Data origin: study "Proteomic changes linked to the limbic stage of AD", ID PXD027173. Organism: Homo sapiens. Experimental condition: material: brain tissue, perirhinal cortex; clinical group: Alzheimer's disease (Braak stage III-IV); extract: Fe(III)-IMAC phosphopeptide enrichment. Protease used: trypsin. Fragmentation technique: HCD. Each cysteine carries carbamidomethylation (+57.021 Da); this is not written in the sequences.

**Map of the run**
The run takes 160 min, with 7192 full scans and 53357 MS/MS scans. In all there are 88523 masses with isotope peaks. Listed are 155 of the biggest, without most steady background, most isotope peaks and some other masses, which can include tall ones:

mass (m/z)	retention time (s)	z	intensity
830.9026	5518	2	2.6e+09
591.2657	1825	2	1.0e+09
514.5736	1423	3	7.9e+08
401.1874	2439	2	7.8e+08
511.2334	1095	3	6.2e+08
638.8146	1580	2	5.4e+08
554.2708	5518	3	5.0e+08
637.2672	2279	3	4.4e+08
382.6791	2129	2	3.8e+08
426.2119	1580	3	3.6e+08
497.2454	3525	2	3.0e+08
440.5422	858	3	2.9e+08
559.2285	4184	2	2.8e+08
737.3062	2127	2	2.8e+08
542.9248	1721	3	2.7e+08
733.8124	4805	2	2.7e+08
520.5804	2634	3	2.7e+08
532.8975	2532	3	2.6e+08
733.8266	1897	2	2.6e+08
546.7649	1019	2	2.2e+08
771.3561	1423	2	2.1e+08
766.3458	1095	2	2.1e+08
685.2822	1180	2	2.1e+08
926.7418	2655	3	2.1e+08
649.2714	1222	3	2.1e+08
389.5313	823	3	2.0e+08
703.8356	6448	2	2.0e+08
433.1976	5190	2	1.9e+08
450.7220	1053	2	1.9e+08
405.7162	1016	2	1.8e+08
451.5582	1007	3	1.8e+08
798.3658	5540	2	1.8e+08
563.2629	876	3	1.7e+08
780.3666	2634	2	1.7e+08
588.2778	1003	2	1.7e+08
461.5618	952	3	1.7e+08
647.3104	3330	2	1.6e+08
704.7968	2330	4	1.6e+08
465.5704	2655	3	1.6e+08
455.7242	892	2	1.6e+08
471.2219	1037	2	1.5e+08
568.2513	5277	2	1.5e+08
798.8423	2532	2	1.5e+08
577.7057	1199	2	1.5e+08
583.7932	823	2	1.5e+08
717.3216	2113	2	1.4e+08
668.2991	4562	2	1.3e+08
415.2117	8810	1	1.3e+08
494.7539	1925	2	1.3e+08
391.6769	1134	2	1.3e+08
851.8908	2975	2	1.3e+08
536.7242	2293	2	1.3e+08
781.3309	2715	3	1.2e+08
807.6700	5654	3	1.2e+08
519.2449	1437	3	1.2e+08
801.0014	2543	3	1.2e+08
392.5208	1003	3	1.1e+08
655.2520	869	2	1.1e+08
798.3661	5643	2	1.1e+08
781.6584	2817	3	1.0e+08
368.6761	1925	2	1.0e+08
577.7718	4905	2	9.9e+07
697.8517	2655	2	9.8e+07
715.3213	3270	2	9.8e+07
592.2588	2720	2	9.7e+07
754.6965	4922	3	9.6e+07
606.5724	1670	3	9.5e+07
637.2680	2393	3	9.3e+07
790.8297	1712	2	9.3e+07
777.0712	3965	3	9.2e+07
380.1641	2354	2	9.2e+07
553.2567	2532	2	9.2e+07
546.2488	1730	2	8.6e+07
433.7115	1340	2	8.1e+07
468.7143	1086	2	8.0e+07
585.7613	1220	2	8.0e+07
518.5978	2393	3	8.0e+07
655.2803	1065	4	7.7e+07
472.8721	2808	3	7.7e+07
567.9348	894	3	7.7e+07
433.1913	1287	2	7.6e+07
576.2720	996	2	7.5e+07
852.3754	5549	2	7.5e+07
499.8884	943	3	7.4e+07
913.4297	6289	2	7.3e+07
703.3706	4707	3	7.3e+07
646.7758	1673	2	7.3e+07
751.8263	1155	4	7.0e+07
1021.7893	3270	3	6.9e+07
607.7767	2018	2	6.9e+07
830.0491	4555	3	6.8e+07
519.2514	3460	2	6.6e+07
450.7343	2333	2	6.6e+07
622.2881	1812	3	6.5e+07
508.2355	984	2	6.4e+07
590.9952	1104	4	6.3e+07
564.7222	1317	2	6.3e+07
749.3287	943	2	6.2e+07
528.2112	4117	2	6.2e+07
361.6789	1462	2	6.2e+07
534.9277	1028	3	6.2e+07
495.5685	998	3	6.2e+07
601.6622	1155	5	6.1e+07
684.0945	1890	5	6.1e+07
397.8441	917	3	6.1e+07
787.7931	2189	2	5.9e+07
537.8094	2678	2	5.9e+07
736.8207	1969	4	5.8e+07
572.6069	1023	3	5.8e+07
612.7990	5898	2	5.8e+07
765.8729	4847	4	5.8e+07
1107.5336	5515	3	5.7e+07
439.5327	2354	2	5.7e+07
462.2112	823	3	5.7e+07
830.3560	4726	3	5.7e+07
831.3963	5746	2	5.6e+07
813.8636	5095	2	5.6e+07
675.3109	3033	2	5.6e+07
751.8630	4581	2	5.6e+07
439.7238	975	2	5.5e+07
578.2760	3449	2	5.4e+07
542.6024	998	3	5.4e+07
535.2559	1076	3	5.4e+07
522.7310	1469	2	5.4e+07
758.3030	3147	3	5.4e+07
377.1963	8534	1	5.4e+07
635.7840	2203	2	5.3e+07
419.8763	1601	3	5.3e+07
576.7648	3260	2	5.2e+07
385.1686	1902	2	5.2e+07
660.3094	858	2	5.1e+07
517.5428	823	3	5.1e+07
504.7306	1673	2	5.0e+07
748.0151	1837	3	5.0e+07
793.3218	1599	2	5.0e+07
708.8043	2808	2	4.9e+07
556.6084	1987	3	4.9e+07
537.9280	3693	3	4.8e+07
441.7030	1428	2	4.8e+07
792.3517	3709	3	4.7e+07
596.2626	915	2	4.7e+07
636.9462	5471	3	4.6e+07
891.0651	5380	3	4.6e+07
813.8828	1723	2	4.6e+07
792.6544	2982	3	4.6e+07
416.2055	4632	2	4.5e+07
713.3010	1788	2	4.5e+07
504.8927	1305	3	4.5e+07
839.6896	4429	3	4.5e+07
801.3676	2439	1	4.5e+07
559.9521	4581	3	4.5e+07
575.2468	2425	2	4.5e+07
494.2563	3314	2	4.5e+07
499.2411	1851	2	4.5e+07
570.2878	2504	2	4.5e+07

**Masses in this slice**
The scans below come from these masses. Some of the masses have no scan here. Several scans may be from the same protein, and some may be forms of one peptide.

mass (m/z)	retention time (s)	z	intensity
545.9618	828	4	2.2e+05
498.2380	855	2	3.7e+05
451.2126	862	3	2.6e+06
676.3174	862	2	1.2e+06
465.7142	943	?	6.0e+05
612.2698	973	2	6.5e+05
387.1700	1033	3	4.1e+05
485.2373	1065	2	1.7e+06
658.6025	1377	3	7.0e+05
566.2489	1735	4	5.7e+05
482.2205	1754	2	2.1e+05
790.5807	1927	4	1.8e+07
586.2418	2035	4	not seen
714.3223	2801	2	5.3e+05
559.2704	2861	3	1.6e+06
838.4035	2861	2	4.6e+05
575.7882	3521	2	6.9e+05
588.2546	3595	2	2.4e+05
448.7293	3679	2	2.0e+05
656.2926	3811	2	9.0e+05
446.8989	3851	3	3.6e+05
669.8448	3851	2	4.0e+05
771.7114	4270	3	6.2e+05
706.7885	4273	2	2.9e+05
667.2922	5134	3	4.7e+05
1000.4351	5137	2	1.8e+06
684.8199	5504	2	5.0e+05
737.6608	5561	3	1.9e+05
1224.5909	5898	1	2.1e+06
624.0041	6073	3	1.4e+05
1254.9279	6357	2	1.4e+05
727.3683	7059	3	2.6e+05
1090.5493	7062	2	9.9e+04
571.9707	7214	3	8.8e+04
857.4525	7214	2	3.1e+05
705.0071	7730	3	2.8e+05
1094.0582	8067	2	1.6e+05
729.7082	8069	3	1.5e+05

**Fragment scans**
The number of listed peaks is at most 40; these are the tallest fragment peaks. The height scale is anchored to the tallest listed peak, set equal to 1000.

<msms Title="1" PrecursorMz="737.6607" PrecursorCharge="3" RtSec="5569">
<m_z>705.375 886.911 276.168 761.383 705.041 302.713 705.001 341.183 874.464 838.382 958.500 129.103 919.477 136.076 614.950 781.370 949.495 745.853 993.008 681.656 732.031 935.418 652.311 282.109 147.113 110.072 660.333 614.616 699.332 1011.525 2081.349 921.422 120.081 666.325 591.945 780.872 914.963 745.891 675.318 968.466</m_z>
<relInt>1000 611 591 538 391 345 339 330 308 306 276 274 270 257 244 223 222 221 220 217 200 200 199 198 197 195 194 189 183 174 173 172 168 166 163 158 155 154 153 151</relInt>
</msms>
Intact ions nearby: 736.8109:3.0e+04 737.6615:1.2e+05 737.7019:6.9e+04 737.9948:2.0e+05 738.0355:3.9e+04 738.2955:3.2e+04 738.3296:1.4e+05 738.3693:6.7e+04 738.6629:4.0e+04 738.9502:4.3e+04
Peaks accounted for: 886.911 = y16²⁺, 761.383 = y7, 705.001 = prec-H3PO4³⁺, 341.183 = b4-H3PO4, 874.464 = y8, 838.382 = y15²⁺, 781.370 = y14²⁺ isotope, 110.072 = H immonium, 660.333 = y6, 1011.525 = y9, 921.422 = y17-H3PO4²⁺, 120.081 = F immonium, 780.872 = y14²⁺
Plausible peptides:
1. ASLS[Phospho]PDASDFEHITAETPSR (85%)
Source protein: Cytospin-B (SPECC1, Q5M775)

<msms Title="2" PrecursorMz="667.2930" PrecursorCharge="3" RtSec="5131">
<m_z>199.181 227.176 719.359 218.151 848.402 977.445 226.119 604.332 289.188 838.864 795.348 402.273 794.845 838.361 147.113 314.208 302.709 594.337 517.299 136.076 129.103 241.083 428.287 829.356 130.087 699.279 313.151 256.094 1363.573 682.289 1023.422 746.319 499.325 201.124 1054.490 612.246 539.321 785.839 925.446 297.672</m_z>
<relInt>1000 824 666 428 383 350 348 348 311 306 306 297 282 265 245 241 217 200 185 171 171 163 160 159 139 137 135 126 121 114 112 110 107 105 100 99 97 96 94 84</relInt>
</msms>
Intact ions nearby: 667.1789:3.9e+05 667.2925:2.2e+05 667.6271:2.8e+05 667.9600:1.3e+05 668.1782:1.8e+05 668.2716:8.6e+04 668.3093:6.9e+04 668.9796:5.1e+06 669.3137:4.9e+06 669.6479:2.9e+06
Peaks accounted for: 199.181 = a2, 227.176 = b2, 719.359 = y7, 218.151 = y2, 848.402 = y8, 977.445 = y9, 226.119 = int PQ, 604.332 = y6, 289.188 = y3, 838.864 = y16-H3PO4²⁺ isotope, 795.348 = y15-H3PO4²⁺ isotope, 402.273 = y4, 794.845 = y15-H3PO4²⁺, 838.361 = y16-H3PO4²⁺, 147.113 = y1, 314.208 = b3, 517.299 = y5, 129.103 = y1-H2O, 130.087 = y1-NH3, 313.151 = int SPQ, 1363.573 = y13-H3PO4, 682.289 = y13-H3PO4²⁺, 1023.422 = b9, 746.319 = y14-H3PO4²⁺, 201.124 = y2-NH3, 1054.490 = b10-H3PO4, 539.321 = b5, 925.446 = b9-H3PO4
Plausible peptides:
1. LLSPQMS[Phospho]GEEEDSDLAAK (99%)
Source protein: Huntingtin (HTT, P42858)

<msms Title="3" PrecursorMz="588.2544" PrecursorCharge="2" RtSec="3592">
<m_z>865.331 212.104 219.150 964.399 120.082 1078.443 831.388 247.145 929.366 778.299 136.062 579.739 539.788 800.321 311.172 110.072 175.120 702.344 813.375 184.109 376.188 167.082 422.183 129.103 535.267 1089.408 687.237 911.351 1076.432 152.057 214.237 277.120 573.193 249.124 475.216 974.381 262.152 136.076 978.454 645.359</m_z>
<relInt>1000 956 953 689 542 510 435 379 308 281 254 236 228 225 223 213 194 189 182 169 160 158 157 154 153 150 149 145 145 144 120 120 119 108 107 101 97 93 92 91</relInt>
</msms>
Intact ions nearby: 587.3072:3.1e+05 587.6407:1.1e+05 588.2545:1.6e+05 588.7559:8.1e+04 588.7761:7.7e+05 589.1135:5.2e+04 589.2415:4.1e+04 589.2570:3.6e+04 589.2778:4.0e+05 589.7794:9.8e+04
Peaks accounted for: 219.150 = a2, 120.082 = F immonium, 831.388 = y8-H3PO4, 247.145 = b2, 929.366 = y8, 579.739 = prec-NH3²⁺, 800.321 = y7, 702.344 = y7-H3PO4, 376.188 = b3, 129.103 = y1-H2O, 687.237 = y6, 911.351 = y8-H2O, 1076.432 = y9, 573.193 = y5, 475.216 = y5-H3PO4, 978.454 = y9-H3PO4
Plausible peptides:
1. VFELNSDS[Phospho]GK (70%)
2. VFELNS[Phospho]DSGK (25%)
Source protein: BSD domain-containing protein 1 (BSDC1, Q9NW68)

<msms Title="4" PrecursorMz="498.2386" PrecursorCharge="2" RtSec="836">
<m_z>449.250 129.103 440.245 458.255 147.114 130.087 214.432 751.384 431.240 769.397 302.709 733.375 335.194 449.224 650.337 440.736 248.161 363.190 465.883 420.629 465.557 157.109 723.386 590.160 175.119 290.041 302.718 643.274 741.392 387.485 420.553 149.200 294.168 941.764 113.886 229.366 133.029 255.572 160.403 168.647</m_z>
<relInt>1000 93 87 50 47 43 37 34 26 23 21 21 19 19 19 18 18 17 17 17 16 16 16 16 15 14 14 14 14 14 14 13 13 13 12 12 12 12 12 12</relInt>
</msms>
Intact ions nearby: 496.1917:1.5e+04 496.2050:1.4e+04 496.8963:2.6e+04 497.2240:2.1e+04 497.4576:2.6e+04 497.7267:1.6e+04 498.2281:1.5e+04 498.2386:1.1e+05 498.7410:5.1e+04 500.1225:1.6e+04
Peaks accounted for: 449.250 = prec-H3PO4²⁺, 129.103 = y1-H2O, 147.114 = y1, 130.087 = y1-NH3, 751.384 = b7-H3PO4, 335.194 = y3, 650.337 = b6-H3PO4, 248.161 = y2, 363.190 = b3-H3PO4, 643.274 = b5-H2O, 741.392 = y7-H3PO4, 294.168 = b2
Plausible peptides:
1. RHS[Phospho]LSSTK (80%)
2. RHSLS[Phospho]STK (15%)
Source protein: Huntingtin (HTT, P42858)

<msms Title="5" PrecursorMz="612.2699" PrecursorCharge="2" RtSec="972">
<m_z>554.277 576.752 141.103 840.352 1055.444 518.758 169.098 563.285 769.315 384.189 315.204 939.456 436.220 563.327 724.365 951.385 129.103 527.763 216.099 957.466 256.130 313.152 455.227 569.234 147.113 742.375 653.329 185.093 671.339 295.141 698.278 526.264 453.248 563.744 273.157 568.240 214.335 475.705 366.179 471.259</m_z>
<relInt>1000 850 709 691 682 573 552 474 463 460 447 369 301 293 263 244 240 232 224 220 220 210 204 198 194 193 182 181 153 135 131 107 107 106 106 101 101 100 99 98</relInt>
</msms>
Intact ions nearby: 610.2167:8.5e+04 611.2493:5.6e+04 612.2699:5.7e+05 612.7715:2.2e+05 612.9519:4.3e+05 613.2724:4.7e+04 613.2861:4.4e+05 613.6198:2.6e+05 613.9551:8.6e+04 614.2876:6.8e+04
Peaks accounted for: 576.752 = y11²⁺, 141.103 = a2, 840.352 = y8, 1055.444 = y10, 169.098 = b2, 563.285 = prec-H3PO4²⁺, 769.315 = y7, 384.189 = b4, 315.204 = y3, 951.385 = y9-NH3, 129.103 = y1-H2O, 527.763 = y11-H3PO4²⁺, 216.099 = int SQ, 957.466 = y10-H3PO4, 256.130 = b3, 313.152 = int PSQ, 455.227 = b5, 569.234 = y5, 147.113 = y1, 742.375 = y8-H3PO4, 185.093 = int PS, 671.339 = y7-H3PO4, 295.141 = int PSQ-H2O, 698.278 = y6, 526.264 = b6, 568.240 = y11-NH3²⁺, 475.705 = y9-H2O²⁺, 366.179 = b4-H2O, 471.259 = y5-H3PO4
Plausible peptides:
1. APSQAAESS[Phospho]PAK (75%)
2. APSQAAES[Phospho]SPAK (25%)
Source protein: RalBP1-associated Eps domain-containing protein 2 (REPS2, Q8NFH8)

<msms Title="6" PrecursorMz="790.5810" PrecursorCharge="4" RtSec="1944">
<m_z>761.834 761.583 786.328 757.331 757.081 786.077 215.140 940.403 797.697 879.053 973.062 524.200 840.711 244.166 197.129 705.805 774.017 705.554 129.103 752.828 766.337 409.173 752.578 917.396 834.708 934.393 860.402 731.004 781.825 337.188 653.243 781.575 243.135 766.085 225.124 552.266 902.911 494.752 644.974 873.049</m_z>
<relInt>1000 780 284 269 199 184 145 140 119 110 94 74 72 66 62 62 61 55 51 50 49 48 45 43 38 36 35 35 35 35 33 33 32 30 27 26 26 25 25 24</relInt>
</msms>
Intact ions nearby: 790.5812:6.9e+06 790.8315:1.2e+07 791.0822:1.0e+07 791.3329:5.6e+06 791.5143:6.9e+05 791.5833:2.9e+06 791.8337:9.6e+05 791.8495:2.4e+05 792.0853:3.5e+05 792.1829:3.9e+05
Peaks accounted for: -
Plausible peptides: unidentified

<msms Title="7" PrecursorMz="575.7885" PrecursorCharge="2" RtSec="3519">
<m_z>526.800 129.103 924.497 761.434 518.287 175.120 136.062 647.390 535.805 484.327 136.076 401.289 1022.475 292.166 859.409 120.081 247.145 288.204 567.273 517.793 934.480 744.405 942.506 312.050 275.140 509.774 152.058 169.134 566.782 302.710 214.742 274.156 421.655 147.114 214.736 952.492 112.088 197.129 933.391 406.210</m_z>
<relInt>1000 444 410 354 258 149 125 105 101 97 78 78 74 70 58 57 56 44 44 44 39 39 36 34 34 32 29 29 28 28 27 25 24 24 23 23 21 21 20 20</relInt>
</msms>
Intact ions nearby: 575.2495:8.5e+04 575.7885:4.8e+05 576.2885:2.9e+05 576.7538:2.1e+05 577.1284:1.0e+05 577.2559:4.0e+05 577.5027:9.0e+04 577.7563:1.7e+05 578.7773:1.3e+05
Peaks accounted for: 526.800 = prec-H3PO4²⁺, 924.497 = y7-H3PO4, 761.434 = y6-H3PO4, 175.120 = y1, 647.390 = y5-H3PO4, 484.327 = y4-H3PO4, 136.076 = Y immonium, 401.289 = y3, 1022.475 = y7, 292.166 = b2, 859.409 = y6, 288.204 = y2, 567.273 = prec-NH3²⁺, 275.140 = b2-NH3, 566.782 = prec-H2O²⁺, 274.156 = b2-H2O, 112.088 = R-NH3 immonium, 406.210 = b3
Plausible peptides:
1. KYNYT[Phospho]LLR (99%)
Source protein: UBX domain-containing protein 6 (UBXN6, Q9BZV1)

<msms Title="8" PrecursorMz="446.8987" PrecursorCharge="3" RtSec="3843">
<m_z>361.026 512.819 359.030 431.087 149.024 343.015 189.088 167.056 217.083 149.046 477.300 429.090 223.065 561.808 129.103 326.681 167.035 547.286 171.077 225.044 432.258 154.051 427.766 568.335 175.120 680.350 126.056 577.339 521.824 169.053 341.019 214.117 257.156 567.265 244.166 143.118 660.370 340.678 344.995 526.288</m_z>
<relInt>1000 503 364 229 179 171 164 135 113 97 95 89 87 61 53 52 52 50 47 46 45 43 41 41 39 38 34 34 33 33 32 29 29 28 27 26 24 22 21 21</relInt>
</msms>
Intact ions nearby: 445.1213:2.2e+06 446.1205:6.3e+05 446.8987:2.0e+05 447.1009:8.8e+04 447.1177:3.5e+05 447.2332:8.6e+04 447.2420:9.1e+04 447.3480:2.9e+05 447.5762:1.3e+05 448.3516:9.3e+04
Peaks accounted for: 512.819 = y9-H3PO4²⁺, 189.088 = a2, 217.083 = b2, 477.300 = y8-H3PO4²⁺, 561.808 = y9²⁺, 427.766 = y7-H3PO4²⁺, 175.120 = y1, 577.339 = y10-H3PO4²⁺, 526.288 = y8²⁺
Plausible peptides:
1. SEAVERLS[Phospho]VLR (99%)
Source protein: UBX domain-containing protein 6 (UBXN6, Q9BZV1)

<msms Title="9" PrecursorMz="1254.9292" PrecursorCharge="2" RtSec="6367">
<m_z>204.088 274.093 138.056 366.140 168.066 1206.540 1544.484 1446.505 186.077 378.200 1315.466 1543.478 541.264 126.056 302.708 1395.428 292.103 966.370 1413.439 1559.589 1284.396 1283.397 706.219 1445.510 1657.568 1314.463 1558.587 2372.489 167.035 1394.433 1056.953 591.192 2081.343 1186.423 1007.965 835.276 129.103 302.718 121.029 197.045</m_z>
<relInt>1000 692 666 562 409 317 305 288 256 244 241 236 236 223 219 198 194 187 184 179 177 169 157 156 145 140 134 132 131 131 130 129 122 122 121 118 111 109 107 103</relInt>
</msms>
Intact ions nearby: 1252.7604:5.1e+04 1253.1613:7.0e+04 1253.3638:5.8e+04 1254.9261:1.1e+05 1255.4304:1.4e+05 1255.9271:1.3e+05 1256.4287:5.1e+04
Peaks accounted for: 1544.484 = y13 isotope, 378.200 = y4, 1543.478 = y13, 541.264 = y5, 1395.428 = y12-H2O isotope, 966.370 = b9, 1559.589 = y14-H3PO4 isotope, 1284.396 = y11 isotope, 1283.397 = y11, 706.219 = b7, 1445.510 = y13-H3PO4, 1314.463 = y12-H3PO4, 1558.587 = y14-H3PO4, 1394.433 = y12-H2O, 591.192 = b6, 835.276 = b8-H2O, 129.103 = y1-H2O
Plausible peptides:
1. DSGSDEDFLMEDDDDS[Phospho]DYGSSK (90%)
Source protein: Nuclear ubiquitous casein and cyclin-dependent kinase substrate 1 (NUCKS1, Q9H1E3)

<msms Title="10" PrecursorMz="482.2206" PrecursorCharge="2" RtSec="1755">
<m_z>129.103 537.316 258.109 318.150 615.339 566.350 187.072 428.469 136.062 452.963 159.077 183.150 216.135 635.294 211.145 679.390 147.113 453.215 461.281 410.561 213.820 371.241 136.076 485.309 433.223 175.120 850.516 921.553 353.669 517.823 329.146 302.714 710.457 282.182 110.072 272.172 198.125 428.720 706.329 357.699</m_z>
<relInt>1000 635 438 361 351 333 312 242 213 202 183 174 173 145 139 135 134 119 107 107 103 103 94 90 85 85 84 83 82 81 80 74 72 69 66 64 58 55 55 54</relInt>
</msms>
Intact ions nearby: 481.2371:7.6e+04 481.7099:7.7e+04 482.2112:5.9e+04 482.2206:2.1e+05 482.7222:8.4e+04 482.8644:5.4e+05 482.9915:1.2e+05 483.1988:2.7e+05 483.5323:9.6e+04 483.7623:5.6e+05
Peaks accounted for: 258.109 = b3, 318.150 = y5²⁺, 187.072 = b2, 159.077 = a2, 635.294 = y5, 175.120 = y1, 353.669 = y6²⁺, 329.146 = b4, 706.329 = y6
Plausible peptides:
1. EGAACKDGR (90%)
Source protein: Multiple PDZ domain protein (MPDZ, O75970)

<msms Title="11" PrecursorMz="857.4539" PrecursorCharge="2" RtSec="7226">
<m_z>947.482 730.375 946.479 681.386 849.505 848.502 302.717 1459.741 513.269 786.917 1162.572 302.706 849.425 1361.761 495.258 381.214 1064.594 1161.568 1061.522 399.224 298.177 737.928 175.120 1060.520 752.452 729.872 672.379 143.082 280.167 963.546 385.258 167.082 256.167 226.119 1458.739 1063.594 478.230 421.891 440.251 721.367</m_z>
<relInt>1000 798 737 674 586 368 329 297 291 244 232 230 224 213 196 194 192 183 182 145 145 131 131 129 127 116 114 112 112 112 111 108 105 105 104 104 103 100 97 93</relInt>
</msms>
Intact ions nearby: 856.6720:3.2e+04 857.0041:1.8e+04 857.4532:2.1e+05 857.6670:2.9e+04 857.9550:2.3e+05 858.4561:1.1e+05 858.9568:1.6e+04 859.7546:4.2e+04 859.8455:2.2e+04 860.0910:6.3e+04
Peaks accounted for: 946.479 = y8, 848.502 = y8-H3PO4, 513.269 = int PSLTN, 1162.572 = y10 isotope, 849.425 = y7, 1161.568 = y10, 399.224 = int PSLT, 298.177 = int LPS, 175.120 = y1, 1060.520 = y9, 729.872 = y13²⁺, 143.082 = b2, 280.167 = int LPS-H2O, 385.258 = y3, 256.167 = b3, 1458.739 = y13, 1063.594 = y10-H3PO4, 440.251 = b5, 721.367 = y13-NH3²⁺
Plausible peptides:
1. AALPSLTNPPSLS[Phospho]PIR (90%)
2. AALPSLTNPPS[Phospho]LSPIR (10%)
Source protein: Huntingtin (HTT, P42858)

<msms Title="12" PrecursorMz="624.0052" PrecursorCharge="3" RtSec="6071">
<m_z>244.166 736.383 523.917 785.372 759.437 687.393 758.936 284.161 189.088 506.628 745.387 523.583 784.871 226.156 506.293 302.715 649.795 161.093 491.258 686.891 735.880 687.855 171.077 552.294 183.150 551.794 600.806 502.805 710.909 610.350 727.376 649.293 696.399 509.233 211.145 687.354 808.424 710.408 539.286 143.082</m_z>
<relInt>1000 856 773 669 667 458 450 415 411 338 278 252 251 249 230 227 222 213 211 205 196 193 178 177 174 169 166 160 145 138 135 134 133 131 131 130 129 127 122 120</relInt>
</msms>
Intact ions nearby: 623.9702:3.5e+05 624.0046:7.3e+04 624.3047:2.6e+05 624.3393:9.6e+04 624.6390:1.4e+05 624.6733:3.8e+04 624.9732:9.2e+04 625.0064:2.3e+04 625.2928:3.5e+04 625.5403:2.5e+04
Peaks accounted for: 759.437 = y14-H3PO4²⁺ isotope, 758.936 = y14-H3PO4²⁺, 552.294 = y9²⁺ isotope, 551.794 = y9²⁺, 502.805 = y9-H3PO4²⁺, 710.909 = y13-H3PO4²⁺ isotope, 610.350 = y11-H3PO4²⁺, 710.408 = y13-H3PO4²⁺, 143.082 = b2
Plausible peptides:
1. AALPSLTNPPSLS[Phospho]PIRR (75%)
2. AALPSLTNPPS[Phospho]LSPIRR (15%)
Source protein: Huntingtin (HTT, P42858)

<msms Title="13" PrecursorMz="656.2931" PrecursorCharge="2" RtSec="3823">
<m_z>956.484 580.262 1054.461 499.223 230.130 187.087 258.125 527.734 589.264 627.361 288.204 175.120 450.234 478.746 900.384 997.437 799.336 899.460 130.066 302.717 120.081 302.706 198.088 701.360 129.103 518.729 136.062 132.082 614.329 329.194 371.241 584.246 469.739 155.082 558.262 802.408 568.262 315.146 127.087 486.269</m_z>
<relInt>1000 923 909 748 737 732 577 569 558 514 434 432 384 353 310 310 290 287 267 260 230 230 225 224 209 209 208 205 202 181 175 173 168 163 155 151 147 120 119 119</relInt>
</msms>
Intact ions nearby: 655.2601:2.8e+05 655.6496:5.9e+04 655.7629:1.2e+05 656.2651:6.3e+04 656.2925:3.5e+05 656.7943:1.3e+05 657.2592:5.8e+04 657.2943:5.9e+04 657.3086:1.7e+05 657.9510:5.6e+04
Peaks accounted for: 956.484 = y9-H3PO4, 1054.461 = y9, 499.223 = y8²⁺, 230.130 = a2, 258.125 = b2, 527.734 = y9²⁺, 288.204 = y2, 175.120 = y1, 450.234 = y8-H3PO4²⁺, 478.746 = y9-H3PO4²⁺, 900.384 = y7, 997.437 = y8, 799.336 = y6, 899.460 = y8-H3PO4, 701.360 = y6-H3PO4, 518.729 = y9-H2O²⁺, 614.329 = y5-H3PO4, 371.241 = y3-H3PO4, 584.246 = y4, 155.082 = int GP, 802.408 = y7-H3PO4, 315.146 = b3, 127.087 = int GP-CO, 486.269 = y4-H3PO4
Plausible peptides:
1. AWGPTSQDT[Phospho]IR (99%)
Source protein: UBX domain-containing protein 6 (UBXN6, Q9BZV1)

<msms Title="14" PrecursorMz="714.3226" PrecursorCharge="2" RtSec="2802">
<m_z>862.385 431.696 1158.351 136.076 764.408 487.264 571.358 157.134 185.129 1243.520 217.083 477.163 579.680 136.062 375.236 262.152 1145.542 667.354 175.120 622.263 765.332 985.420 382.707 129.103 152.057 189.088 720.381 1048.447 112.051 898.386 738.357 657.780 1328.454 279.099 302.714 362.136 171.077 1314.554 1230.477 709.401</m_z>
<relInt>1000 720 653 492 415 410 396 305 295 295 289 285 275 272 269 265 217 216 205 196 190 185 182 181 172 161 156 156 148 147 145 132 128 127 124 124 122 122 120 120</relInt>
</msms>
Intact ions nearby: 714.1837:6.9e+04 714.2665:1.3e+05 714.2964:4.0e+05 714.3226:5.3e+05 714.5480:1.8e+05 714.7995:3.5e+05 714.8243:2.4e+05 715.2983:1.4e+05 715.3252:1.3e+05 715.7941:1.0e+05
Peaks accounted for: 571.358 = y5, 157.134 = a2, 185.129 = b2, 1243.520 = y12, 375.236 = y3, 262.152 = y2, 1145.542 = y12-H3PO4, 175.120 = y1, 622.263 = y12²⁺, 985.420 = y8, 898.386 = y7, 738.357 = y6, 657.780 = y13²⁺, 1314.554 = y13
Plausible peptides:
1. IAGGGSSCS[Phospho]PVLSR (98%)
Source protein: Huntingtin (HTT, P42858)

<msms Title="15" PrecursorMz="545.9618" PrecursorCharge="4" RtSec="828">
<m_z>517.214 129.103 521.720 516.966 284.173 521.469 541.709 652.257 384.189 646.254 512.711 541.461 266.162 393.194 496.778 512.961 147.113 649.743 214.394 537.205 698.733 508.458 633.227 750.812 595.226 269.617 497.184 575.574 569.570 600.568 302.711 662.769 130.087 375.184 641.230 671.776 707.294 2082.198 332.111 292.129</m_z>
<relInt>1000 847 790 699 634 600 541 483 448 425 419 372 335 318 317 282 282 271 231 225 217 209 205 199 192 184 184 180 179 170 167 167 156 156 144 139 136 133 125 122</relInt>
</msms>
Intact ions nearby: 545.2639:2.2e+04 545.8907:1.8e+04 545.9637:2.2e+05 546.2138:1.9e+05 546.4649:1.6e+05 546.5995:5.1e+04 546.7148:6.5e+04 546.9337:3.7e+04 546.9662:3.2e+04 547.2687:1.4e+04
Peaks accounted for: 129.103 = y1-H2O, 521.720 = prec-H3PO4⁴⁺ isotope, 284.173 = y2, 521.469 = prec-H3PO4⁴⁺, 541.709 = prec-NH3⁴⁺, 384.189 = y6-H2O²⁺, 541.461 = prec-H2O⁴⁺, 266.162 = y2-H2O, 393.194 = y6²⁺, 147.113 = y1, 649.743 = b12-H3PO4²⁺, 698.733 = b12²⁺, 633.227 = b16³⁺, 750.812 = y13-H3PO4²⁺, 130.087 = y1-NH3, 671.776 = y11-H3PO4²⁺, 707.294 = y12-H3PO4²⁺, 292.129 = b5²⁺
Plausible peptides:
1. KDDSHSAEDS[Phospho]EDEKEDHK (90%)
Source protein: Nuclear ubiquitous casein and cyclin-dependent kinase substrate 1 (NUCKS1, Q9H1E3)

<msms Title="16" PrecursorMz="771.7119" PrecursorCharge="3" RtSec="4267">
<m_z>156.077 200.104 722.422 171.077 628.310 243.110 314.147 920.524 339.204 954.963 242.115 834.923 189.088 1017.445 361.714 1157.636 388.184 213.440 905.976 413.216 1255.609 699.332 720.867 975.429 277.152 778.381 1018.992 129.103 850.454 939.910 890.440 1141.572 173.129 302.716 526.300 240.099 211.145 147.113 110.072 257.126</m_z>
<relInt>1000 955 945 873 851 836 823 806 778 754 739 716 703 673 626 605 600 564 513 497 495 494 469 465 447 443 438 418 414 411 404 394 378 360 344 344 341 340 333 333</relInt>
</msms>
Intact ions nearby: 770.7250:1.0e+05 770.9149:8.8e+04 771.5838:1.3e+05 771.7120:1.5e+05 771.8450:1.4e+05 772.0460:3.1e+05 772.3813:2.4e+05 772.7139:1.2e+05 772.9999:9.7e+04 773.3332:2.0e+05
Peaks accounted for: 156.077 = y1, 200.104 = int AQ, 722.422 = y7, 171.077 = b2-H2O, 628.310 = y12²⁺, 243.110 = y2, 314.147 = y3, 920.524 = y9, 954.963 = y18-NH3²⁺, 242.115 = b3-H2O, 834.923 = y16²⁺, 189.088 = b2, 361.714 = y7²⁺, 1157.636 = y12-H3PO4, 388.184 = b4, 413.216 = y4, 1255.609 = y12, 720.867 = y14²⁺, 778.381 = y15²⁺, 1018.992 = y19-NH3²⁺, 850.454 = y17-H3PO4²⁺, 890.440 = y17-H2O²⁺, 526.300 = y5, 110.072 = H immonium, 257.126 = int QQ
Plausible peptides:
1. STAQQELDGKPAS[Phospho]PTPVIVASH (99%)
Source protein: Coatomer subunit beta' (COPB2, P35606)

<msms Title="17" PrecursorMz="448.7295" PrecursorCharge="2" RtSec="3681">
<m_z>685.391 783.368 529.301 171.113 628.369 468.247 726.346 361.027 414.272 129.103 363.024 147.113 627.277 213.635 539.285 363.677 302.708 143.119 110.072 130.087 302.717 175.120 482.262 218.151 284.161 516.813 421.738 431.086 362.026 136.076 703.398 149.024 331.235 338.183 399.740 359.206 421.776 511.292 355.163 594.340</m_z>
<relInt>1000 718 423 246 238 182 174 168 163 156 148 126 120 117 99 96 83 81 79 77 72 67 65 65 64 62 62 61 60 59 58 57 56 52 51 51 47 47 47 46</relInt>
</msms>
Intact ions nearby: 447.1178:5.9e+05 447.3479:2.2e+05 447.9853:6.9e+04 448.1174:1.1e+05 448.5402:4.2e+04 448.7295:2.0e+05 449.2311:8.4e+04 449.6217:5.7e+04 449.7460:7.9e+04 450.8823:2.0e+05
Peaks accounted for: 685.391 = y7-H3PO4, 783.368 = y7, 529.301 = y5-H3PO4, 171.113 = b2, 628.369 = y6-H3PO4, 468.247 = b5-H3PO4, 726.346 = y6, 414.272 = y4-H3PO4, 129.103 = y1-H2O, 147.113 = y1, 627.277 = y5, 363.677 = y6²⁺, 143.119 = a2, 130.087 = y1-NH3, 218.151 = y2, 331.235 = y3, 399.740 = prec-H3PO4²⁺, 355.163 = y6-NH3²⁺
Plausible peptides:
1. LGVDT[Phospho]IAK (99%)
Source protein: UBX domain-containing protein 6 (UBXN6, Q9BZV1)

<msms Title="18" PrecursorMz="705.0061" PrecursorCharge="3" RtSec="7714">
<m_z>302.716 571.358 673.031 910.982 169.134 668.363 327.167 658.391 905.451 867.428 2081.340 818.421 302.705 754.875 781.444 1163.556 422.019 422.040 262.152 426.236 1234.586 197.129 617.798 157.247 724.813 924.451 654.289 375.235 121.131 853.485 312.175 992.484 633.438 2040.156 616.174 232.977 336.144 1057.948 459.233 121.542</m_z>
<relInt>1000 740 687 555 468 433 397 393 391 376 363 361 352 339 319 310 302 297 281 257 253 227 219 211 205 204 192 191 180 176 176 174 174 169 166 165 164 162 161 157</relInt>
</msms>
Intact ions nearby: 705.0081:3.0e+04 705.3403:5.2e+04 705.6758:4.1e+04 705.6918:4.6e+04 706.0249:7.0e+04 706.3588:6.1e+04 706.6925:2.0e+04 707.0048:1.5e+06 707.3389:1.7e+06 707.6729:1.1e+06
Relative to scan 14, this peptide measures about 685.37 Da heavier. Recurring here: scan 14's y2, y3 and y5.
Peaks accounted for: 571.358 = y5, 668.363 = b7-H3PO4, 327.167 = b4-H3PO4, 658.391 = y6, 905.451 = y8, 818.421 = y7, 781.444 = b8-H3PO4, 1163.556 = y12, 262.152 = y2, 426.236 = b5-H3PO4, 1234.586 = y13, 617.798 = y13²⁺, 375.235 = y3, 992.484 = y9
Plausible peptides:
1. S[Phospho]GSIVELIAGGGSSCSPVLSR (50%)
2. SGS[Phospho]IVELIAGGGSSCSPVLSR (45%)
Source protein: Huntingtin (HTT, P42858)

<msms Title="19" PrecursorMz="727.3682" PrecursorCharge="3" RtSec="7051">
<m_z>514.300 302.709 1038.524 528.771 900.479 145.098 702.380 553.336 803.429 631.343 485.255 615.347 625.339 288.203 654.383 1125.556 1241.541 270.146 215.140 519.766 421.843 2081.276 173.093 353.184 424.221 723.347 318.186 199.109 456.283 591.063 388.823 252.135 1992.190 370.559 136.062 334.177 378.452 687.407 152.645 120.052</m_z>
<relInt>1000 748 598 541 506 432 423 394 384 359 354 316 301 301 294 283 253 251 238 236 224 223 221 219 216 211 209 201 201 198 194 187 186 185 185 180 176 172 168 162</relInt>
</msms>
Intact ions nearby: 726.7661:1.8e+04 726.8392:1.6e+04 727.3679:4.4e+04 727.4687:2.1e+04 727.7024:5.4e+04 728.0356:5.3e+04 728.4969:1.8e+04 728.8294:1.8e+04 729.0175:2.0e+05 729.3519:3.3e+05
Peaks accounted for: 514.300 = y4, 528.771 = y10-H3PO4²⁺, 900.479 = y8, 145.098 = a2, 702.380 = y6, 553.336 = int PTALGI, 803.429 = y7, 485.255 = y9-H3PO4²⁺, 615.347 = y5, 288.203 = y2, 1241.541 = y11, 270.146 = b3, 215.140 = int IT, 173.093 = b2, 353.184 = b4-H2O, 424.221 = b5-H2O, 199.109 = int PT, 252.135 = b3-H2O
Plausible peptides:
1. TAPTALGITLSSS[Phospho]PTSTPELR (95%)
Source protein: Multiple PDZ domain protein (MPDZ, O75970)

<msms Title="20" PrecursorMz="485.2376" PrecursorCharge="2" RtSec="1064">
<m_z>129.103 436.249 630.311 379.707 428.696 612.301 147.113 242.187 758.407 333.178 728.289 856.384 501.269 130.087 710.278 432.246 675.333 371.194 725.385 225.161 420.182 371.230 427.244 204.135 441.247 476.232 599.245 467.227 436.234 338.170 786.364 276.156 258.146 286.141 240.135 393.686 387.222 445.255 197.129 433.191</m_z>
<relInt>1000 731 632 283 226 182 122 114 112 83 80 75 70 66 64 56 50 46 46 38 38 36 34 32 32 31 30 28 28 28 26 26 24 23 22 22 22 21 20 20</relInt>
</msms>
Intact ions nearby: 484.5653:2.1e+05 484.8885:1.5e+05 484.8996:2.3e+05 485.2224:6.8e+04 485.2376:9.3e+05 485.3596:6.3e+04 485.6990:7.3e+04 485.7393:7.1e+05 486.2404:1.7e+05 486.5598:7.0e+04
Peaks accounted for: 129.103 = y1-H2O, 436.249 = prec-H3PO4²⁺, 630.311 = y6-H3PO4, 379.707 = y7-H3PO4²⁺, 428.696 = y7²⁺, 147.113 = y1, 242.187 = b2, 758.407 = y7-H3PO4, 333.178 = y3, 728.289 = y6, 856.384 = y7, 501.269 = y5-H3PO4, 130.087 = y1-NH3, 710.278 = y6-H2O, 432.246 = y4, 725.385 = b7-H3PO4, 225.161 = b2-NH3, 420.182 = y7-NH3²⁺, 371.230 = b3, 476.232 = prec-H2O²⁺, 599.245 = y5, 276.156 = y2, 258.146 = y2-H2O, 286.141 = int VGE
Plausible peptides:
1. LKES[Phospho]VGEK (99%)
Source protein: UBX domain-containing protein 6 (UBXN6, Q9BZV1)

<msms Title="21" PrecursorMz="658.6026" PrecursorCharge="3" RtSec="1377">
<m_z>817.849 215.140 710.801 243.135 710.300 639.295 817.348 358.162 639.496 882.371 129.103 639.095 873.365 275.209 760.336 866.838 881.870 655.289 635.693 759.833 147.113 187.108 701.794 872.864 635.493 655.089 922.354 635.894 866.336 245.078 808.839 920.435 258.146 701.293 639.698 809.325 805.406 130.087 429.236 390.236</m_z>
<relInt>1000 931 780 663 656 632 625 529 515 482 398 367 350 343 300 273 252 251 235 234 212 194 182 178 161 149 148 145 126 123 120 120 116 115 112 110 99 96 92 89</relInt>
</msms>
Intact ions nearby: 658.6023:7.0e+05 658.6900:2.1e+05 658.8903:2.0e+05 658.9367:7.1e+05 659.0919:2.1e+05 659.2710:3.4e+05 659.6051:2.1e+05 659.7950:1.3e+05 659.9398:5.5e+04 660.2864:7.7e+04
Peaks accounted for: -
Plausible peptides: none found

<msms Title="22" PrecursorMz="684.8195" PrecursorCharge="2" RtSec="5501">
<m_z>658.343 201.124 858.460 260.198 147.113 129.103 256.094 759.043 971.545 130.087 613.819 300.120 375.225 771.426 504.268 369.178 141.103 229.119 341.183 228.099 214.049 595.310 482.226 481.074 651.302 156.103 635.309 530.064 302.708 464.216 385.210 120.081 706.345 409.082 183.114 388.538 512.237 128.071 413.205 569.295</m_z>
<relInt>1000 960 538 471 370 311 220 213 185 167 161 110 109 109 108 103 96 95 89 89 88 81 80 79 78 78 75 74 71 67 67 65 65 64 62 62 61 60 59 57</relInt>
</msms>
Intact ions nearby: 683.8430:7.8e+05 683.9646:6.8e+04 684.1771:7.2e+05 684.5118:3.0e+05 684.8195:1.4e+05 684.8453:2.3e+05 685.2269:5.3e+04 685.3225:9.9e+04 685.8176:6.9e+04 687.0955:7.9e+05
Peaks accounted for: 658.343 = y6, 858.460 = y8, 147.113 = y1, 129.103 = y1-H2O, 971.545 = y9, 130.087 = y1-NH3, 300.120 = b3-H3PO4, 375.225 = y3, 771.426 = y7, 512.237 = int PADLD, 413.205 = b4-H3PO4
Plausible peptides:
1. TS[Phospho]EISIPADLDK (60%)
2. T[Phospho]SEISIPADLDK (35%)
Source protein: Utrophin (UTRN, P46939)

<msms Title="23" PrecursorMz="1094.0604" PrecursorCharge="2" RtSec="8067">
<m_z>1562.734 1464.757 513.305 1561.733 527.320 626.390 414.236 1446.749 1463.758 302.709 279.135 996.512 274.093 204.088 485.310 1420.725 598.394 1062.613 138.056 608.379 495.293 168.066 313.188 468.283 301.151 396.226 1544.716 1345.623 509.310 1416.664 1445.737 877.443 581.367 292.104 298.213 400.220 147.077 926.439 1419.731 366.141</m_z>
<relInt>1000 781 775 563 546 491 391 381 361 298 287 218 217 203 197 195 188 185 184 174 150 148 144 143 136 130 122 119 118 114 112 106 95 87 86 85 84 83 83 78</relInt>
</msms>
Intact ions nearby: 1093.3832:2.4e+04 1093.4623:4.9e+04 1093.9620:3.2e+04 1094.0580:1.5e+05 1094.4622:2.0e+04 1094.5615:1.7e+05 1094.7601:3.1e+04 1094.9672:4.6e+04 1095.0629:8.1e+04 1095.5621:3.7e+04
Peaks accounted for: 1562.734 = y16 isotope, 513.305 = b6, 1561.733 = y16, 626.390 = b7, 1463.758 = y16-H3PO4, 485.310 = a6, 598.394 = a7, 608.379 = b7-H2O, 495.293 = b6-H2O, 313.188 = int GAAL, 301.151 = int TGAA, 1544.716 = y16-NH3, 298.213 = int ALI, 400.220 = b5, 147.077 = y1
Plausible peptides:
1. VTGAALIPPPGGTSLTS[Phospho]LGQAAQ (35%)
2. VTGAALIPPPGGTS[Phospho]LTSLGQAAQ (10%)
3. VTGAALIPPPGGTSLT[Phospho]SLGQAAQ (5%)
Source protein: NADH dehydrogenase [ubiquinone] 1 alpha subcomplex assembly factor 3 (NDUFAF3, Q9BU61), if the peptide is right

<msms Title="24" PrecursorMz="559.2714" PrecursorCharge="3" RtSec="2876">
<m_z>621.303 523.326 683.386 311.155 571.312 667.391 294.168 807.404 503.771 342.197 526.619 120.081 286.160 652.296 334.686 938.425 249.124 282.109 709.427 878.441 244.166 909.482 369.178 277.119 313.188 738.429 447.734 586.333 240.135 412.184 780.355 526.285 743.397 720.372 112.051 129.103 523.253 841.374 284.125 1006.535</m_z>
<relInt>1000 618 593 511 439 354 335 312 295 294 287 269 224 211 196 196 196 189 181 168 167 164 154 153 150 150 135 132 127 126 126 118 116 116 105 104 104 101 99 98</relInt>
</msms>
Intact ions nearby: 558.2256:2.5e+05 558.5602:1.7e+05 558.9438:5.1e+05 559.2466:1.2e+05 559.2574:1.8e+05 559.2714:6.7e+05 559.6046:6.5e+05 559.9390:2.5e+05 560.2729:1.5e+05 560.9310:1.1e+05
Peaks accounted for: 621.303 = y5, 523.326 = y5-H3PO4, 311.155 = y5²⁺, 807.404 = y7, 652.296 = b6-H2O, 938.425 = b9-H2O, 709.427 = y7-H3PO4, 878.441 = y8, 244.166 = y2, 369.178 = b3-H2O, 313.188 = y3-H3PO4, 240.135 = b2-H2O, 412.184 = int PGEQ, 780.355 = b7-H2O, 720.372 = y6, 129.103 = y1-H2O, 523.253 = b5-H2O, 284.125 = int EPG
Plausible peptides:
1. EKEPGEQASVPLS[Phospho]PK (90%)
Source protein: Huntingtin (HTT, P42858)

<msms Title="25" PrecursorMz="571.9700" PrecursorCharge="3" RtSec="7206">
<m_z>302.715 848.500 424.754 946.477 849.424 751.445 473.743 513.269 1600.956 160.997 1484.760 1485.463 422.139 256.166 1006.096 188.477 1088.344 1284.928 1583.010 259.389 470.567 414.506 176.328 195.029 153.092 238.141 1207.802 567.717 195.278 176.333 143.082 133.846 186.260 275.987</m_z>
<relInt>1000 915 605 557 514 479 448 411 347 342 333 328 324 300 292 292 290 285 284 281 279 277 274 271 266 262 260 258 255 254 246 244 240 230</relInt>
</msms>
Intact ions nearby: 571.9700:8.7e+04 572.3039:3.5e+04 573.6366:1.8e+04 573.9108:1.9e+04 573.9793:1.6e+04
Same neutral mass as scan 11, at another charge and at about the same time. Recurring here: that scan's b2, b3, y7 and y8.
Peaks accounted for: 848.500 = y8-H3PO4, 424.754 = y8-H3PO4²⁺, 946.477 = y8, 849.424 = y7, 751.445 = y7-H3PO4, 473.743 = y8²⁺, 513.269 = int PSLTN, 256.166 = b3, 143.082 = b2
Plausible peptides:
1. AALPSLTNPPSLS[Phospho]PIR (85%)
2. AALPSLTNPPS[Phospho]LSPIR (5%)
Source protein: Huntingtin (HTT, P42858)

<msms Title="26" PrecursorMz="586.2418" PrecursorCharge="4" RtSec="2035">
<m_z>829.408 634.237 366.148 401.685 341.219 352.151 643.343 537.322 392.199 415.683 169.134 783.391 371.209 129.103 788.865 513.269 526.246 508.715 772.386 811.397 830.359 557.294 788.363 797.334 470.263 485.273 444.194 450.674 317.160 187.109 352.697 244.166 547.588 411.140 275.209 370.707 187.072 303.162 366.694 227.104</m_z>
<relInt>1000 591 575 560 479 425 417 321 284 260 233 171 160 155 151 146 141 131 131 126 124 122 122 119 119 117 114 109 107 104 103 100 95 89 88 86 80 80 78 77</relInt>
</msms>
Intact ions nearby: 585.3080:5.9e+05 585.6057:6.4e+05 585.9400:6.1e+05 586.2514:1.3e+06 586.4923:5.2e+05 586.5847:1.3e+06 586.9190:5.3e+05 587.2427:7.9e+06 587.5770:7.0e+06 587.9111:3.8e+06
Peaks accounted for: 392.199 = y7²⁺, 783.391 = y7, 129.103 = y1-H2O, 557.294 = y5, 470.263 = y4, 187.109 = y3²⁺
Plausible peptides:
1. EKT[Phospho]PS[Phospho]PKEEDEEPESPPEK (60%)
Source protein: Nuclear ubiquitous casein and cyclin-dependent kinase substrate 1 (NUCKS1, Q9H1E3), if the peptide is right

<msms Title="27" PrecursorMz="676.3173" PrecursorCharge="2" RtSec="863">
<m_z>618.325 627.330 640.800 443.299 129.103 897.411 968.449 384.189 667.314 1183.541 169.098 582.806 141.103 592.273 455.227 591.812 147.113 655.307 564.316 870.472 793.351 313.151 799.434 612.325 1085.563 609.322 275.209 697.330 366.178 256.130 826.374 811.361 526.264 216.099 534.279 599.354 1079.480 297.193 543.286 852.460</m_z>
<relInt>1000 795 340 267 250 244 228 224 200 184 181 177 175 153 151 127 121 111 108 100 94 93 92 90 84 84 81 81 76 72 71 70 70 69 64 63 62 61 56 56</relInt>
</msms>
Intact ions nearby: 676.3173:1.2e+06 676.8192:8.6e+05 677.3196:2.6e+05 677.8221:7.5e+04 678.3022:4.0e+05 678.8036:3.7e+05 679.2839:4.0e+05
Peaks accounted for: 627.330 = prec-H3PO4²⁺, 640.800 = y12²⁺, 443.299 = y4, 129.103 = y1-H2O, 897.411 = y8, 968.449 = y9, 384.189 = b4, 667.314 = prec-H2O²⁺, 1183.541 = y11, 169.098 = b2, 141.103 = a2, 592.273 = y11²⁺, 455.227 = b5, 591.812 = y12-H3PO4²⁺, 147.113 = y1, 655.307 = b7, 870.472 = y9-H3PO4, 313.151 = int PSQ, 799.434 = y8-H3PO4, 1085.563 = y11-H3PO4, 275.209 = y2, 697.330 = y6, 366.178 = b4-H2O, 256.130 = b3, 826.374 = y7, 811.361 = b9-H3PO4, 526.264 = b6, 216.099 = int SQ, 599.354 = y6-H3PO4, 1079.480 = y10-NH3, 297.193 = int PAK, 543.286 = y11-H3PO4²⁺
Plausible peptides:
1. APSQAAESS[Phospho]PAKK (85%)
2. APSQAAES[Phospho]SPAKK (10%)
Source protein: RalBP1-associated Eps domain-containing protein 2 (REPS2, Q8NFH8)

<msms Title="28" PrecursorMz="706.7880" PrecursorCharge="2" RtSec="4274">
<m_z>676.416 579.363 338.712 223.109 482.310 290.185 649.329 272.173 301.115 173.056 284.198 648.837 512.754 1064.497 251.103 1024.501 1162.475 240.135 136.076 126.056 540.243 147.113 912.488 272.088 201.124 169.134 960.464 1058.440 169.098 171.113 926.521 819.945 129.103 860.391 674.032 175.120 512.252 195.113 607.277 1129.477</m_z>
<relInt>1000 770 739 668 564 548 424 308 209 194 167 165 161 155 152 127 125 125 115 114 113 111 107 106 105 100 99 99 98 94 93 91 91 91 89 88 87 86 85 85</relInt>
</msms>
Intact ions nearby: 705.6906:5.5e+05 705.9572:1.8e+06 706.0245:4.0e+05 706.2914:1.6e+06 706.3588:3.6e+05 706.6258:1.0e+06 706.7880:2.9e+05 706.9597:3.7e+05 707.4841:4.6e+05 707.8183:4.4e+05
Peaks accounted for: 223.109 = a2, 1064.497 = y10-H3PO4, 251.103 = b2, 1162.475 = y10, 136.076 = Y immonium, 147.113 = y1, 129.103 = y1-H2O, 607.277 = y5
Plausible peptides:
1. SYSS[Phospho]TSIEEAMK (35%)
2. SYSST[Phospho]SIEEAMK (20%)
3. SYSSTS[Phospho]IEEAMK (15%)
4. SYS[Phospho]STSIEEAMK (15%)
Source protein: RalBP1-associated Eps domain-containing protein 2 (REPS2, Q8NFH8)

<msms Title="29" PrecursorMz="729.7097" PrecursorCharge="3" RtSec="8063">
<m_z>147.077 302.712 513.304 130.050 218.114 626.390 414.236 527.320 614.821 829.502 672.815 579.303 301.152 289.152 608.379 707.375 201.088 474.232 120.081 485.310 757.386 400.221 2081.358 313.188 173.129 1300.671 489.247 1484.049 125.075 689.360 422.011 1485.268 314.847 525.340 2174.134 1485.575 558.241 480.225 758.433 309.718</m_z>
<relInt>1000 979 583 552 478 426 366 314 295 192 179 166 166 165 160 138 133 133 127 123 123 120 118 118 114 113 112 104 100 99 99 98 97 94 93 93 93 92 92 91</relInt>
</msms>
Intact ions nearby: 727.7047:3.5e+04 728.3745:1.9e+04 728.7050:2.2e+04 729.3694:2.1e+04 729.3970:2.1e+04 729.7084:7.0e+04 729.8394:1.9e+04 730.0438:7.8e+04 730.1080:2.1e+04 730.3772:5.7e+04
Peaks accounted for: 147.077 = y1, 513.304 = b6, 130.050 = y1-NH3, 218.114 = y2, 626.390 = b7, 301.152 = int TGAA, 289.152 = y3, 608.379 = b7-H2O, 201.088 = y2-NH3, 474.232 = y5, 485.310 = a6, 757.386 = y8-H3PO4, 400.221 = b5, 313.188 = int GAAL, 173.129 = a2
Plausible peptides:
1. VTGAALIPPPGGTSLTS[Phospho]LGQAAQ (80%)
2. VTGAALIPPPGGTS[Phospho]LTSLGQAAQ (5%)
Source protein: NADH dehydrogenase [ubiquinone] 1 alpha subcomplex assembly factor 3 (NDUFAF3, Q9BU61)

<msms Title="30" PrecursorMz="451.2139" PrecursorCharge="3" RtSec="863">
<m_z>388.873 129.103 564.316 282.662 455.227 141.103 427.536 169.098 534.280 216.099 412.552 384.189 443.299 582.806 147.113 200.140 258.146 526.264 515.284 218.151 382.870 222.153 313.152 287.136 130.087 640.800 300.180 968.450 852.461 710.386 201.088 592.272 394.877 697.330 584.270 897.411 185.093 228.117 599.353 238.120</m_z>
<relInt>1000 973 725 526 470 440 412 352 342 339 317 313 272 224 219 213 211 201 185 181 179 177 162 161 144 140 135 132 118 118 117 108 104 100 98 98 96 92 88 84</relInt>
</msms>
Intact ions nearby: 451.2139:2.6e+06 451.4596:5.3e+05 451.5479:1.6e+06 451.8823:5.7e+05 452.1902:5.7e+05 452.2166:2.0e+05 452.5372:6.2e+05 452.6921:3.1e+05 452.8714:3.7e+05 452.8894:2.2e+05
The same neutral mass as scan 27, at another charge and at about the same time. The peaks in common include that scan's b6, y1, y4, y6, y8, y9, y11²⁺ and y12²⁺.
Peaks accounted for: 129.103 = y1-H2O, 455.227 = b5, 141.103 = a2, 427.536 = y12³⁺, 169.098 = b2, 384.189 = b4, 443.299 = y4, 147.113 = y1, 526.264 = b6, 222.153 = y4²⁺, 313.152 = int PSQ, 287.136 = int SQA, 130.087 = y1-NH3, 640.800 = y12²⁺, 300.180 = y6-H3PO4²⁺, 968.450 = y9, 592.272 = y11²⁺, 697.330 = y6, 584.270 = int PSQAAE, 897.411 = y8, 599.353 = y6-H3PO4, 238.120 = b3-H2O
Plausible peptides:
1. APSQAAESS[Phospho]PAKK (60%)
2. APSQAAES[Phospho]SPAKK (40%)
Source protein: RalBP1-associated Eps domain-containing protein 2 (REPS2, Q8NFH8)

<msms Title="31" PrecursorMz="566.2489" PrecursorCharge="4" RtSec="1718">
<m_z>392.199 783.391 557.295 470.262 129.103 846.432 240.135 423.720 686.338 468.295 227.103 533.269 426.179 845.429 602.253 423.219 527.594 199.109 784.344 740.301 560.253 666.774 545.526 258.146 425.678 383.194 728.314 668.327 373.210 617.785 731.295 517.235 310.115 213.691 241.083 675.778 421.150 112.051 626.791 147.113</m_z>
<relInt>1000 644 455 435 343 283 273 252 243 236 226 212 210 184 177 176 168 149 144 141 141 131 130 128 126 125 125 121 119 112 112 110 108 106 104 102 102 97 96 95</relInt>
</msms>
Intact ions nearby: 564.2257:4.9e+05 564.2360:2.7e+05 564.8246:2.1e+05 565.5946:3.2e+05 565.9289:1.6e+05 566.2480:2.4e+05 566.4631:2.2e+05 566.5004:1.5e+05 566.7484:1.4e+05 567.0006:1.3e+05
Peaks accounted for: 392.199 = y7²⁺, 783.391 = y7, 557.295 = y5, 470.262 = y4, 129.103 = y1-H2O, 240.135 = b2-H2O, 686.338 = y6, 227.103 = int EP, 602.253 = b10-H2O²⁺, 199.109 = int TP, 740.301 = b12²⁺, 666.774 = b11-H2O²⁺, 258.146 = b2, 383.194 = y7-H2O²⁺, 728.314 = int PKEEDE, 668.327 = y6-H2O, 373.210 = y3, 731.295 = b12-H2O²⁺, 675.778 = b11²⁺, 626.791 = b11-H3PO4²⁺, 147.113 = y1
Plausible peptides:
1. EKTPS[Phospho]PKEEDEEPESPPEK (55%)
2. EKT[Phospho]PSPKEEDEEPESPPEK (35%)
Source protein: Nuclear ubiquitous casein and cyclin-dependent kinase substrate 1 (NUCKS1, Q9H1E3)

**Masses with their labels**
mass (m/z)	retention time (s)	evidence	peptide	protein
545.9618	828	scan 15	KDDSHSAEDS[Phospho]EDEKEDHK	NUCKS1
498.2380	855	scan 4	RHS[Phospho]LSSTK (site uncertain)	HTT
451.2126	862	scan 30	APSQAAESS[Phospho]PAKK (site uncertain)	REPS2
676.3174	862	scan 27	APSQAAESS[Phospho]PAKK (site uncertain)	REPS2
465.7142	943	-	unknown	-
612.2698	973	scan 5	APSQAAESS[Phospho]PAK (site uncertain)	REPS2
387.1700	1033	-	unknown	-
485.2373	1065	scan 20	LKES[Phospho]VGEK	UBXN6
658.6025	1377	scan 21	unknown	-
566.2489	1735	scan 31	EKTPS[Phospho]PKEEDEEPESPPEK (site uncertain)	NUCKS1
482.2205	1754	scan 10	EGAACKDGR	MPDZ
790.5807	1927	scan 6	unknown	-
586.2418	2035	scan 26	EKT[Phospho]PS[Phospho]PKEEDEEPESPPEK (uncertain)	NUCKS1, if the peptide is right
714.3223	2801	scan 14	IAGGGSSCS[Phospho]PVLSR	HTT
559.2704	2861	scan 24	EKEPGEQASVPLS[Phospho]PK	HTT
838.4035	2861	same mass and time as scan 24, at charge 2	EKEPGEQASVPLS[Phospho]PK	HTT
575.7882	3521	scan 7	KYNYT[Phospho]LLR	UBXN6
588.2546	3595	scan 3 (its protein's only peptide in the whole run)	VFELNSDS[Phospho]GK (site uncertain)	BSDC1 (rests on one peptide)
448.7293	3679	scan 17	LGVDT[Phospho]IAK	UBXN6
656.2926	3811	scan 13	AWGPTSQDT[Phospho]IR	UBXN6
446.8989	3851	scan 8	SEAVERLS[Phospho]VLR	UBXN6
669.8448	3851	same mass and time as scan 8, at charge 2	SEAVERLS[Phospho]VLR	UBXN6
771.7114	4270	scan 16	STAQQELDGKPAS[Phospho]PTPVIVASH	COPB2
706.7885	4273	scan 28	SYSS[Phospho]TSIEEAMK (site uncertain)	REPS2
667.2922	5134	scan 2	LLSPQMS[Phospho]GEEEDSDLAAK	HTT
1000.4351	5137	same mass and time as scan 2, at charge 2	LLSPQMS[Phospho]GEEEDSDLAAK	HTT
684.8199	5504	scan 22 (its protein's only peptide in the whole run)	TS[Phospho]EISIPADLDK (site uncertain)	UTRN (rests on one peptide)
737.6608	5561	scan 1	ASLS[Phospho]PDASDFEHITAETPSR	SPECC1
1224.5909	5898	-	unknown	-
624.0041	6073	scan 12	AALPSLTNPPSLS[Phospho]PIRR (site uncertain)	HTT
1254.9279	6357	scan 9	DSGSDEDFLMEDDDDS[Phospho]DYGSSK	NUCKS1
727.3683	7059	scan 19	TAPTALGITLSSS[Phospho]PTSTPELR	MPDZ
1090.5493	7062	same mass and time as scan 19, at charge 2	TAPTALGITLSSS[Phospho]PTSTPELR	MPDZ
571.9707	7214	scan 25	AALPSLTNPPSLS[Phospho]PIR (site uncertain)	HTT
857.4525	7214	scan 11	AALPSLTNPPSLS[Phospho]PIR (site uncertain)	HTT
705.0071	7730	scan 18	S[Phospho]GSIVELIAGGGSSCSPVLSR (site uncertain)	HTT
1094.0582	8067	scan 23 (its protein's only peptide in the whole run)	VTGAALIPPPGGTSLTS[Phospho]LGQAAQ (only a guess)	NDUFAF3, if the peptide is right (rests on one peptide)
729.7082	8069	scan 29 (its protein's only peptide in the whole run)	VTGAALIPPPGGTSLTS[Phospho]LGQAAQ (site uncertain)	NDUFAF3 (rests on one peptide)

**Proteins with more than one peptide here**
- Scans 2, 4, 11, 12, 14, 18, 24 and 25: 7 peptides of Huntingtin (HTT, P42858). These scans cover residues 417-437, 1167-1183, 1187-1201 and 1860-1885 of its 3142 residues.
- Scans 5, 27, 28 and 30: 3 peptides of RalBP1-associated Eps domain-containing protein 2 (REPS2, Q8NFH8). These scans cover residues 461-472 and 542-554 of its 660 residues.
- Scans 7, 8, 13, 17 and 20: 5 peptides of UBX domain-containing protein 6 (UBXN6, Q9BZV1). These scans cover residues 23-30, 70-80, 173-180, 308-318 and 333-340 of its 441 residues.
- Scans 9, 15 and 31: 3 peptides of Nuclear ubiquitous casein and cyclin-dependent kinase substrate 1 (NUCKS1, Q9H1E3). These scans cover residues 70-87, 129-150 and 200-218 of its 243 residues. Scan 26 may belong here too.
- Scans 10 and 19: 2 peptides of Multiple PDZ domain protein (MPDZ, O75970). These scans cover residues 342-362 and 1662-1670 of its 2070 residues.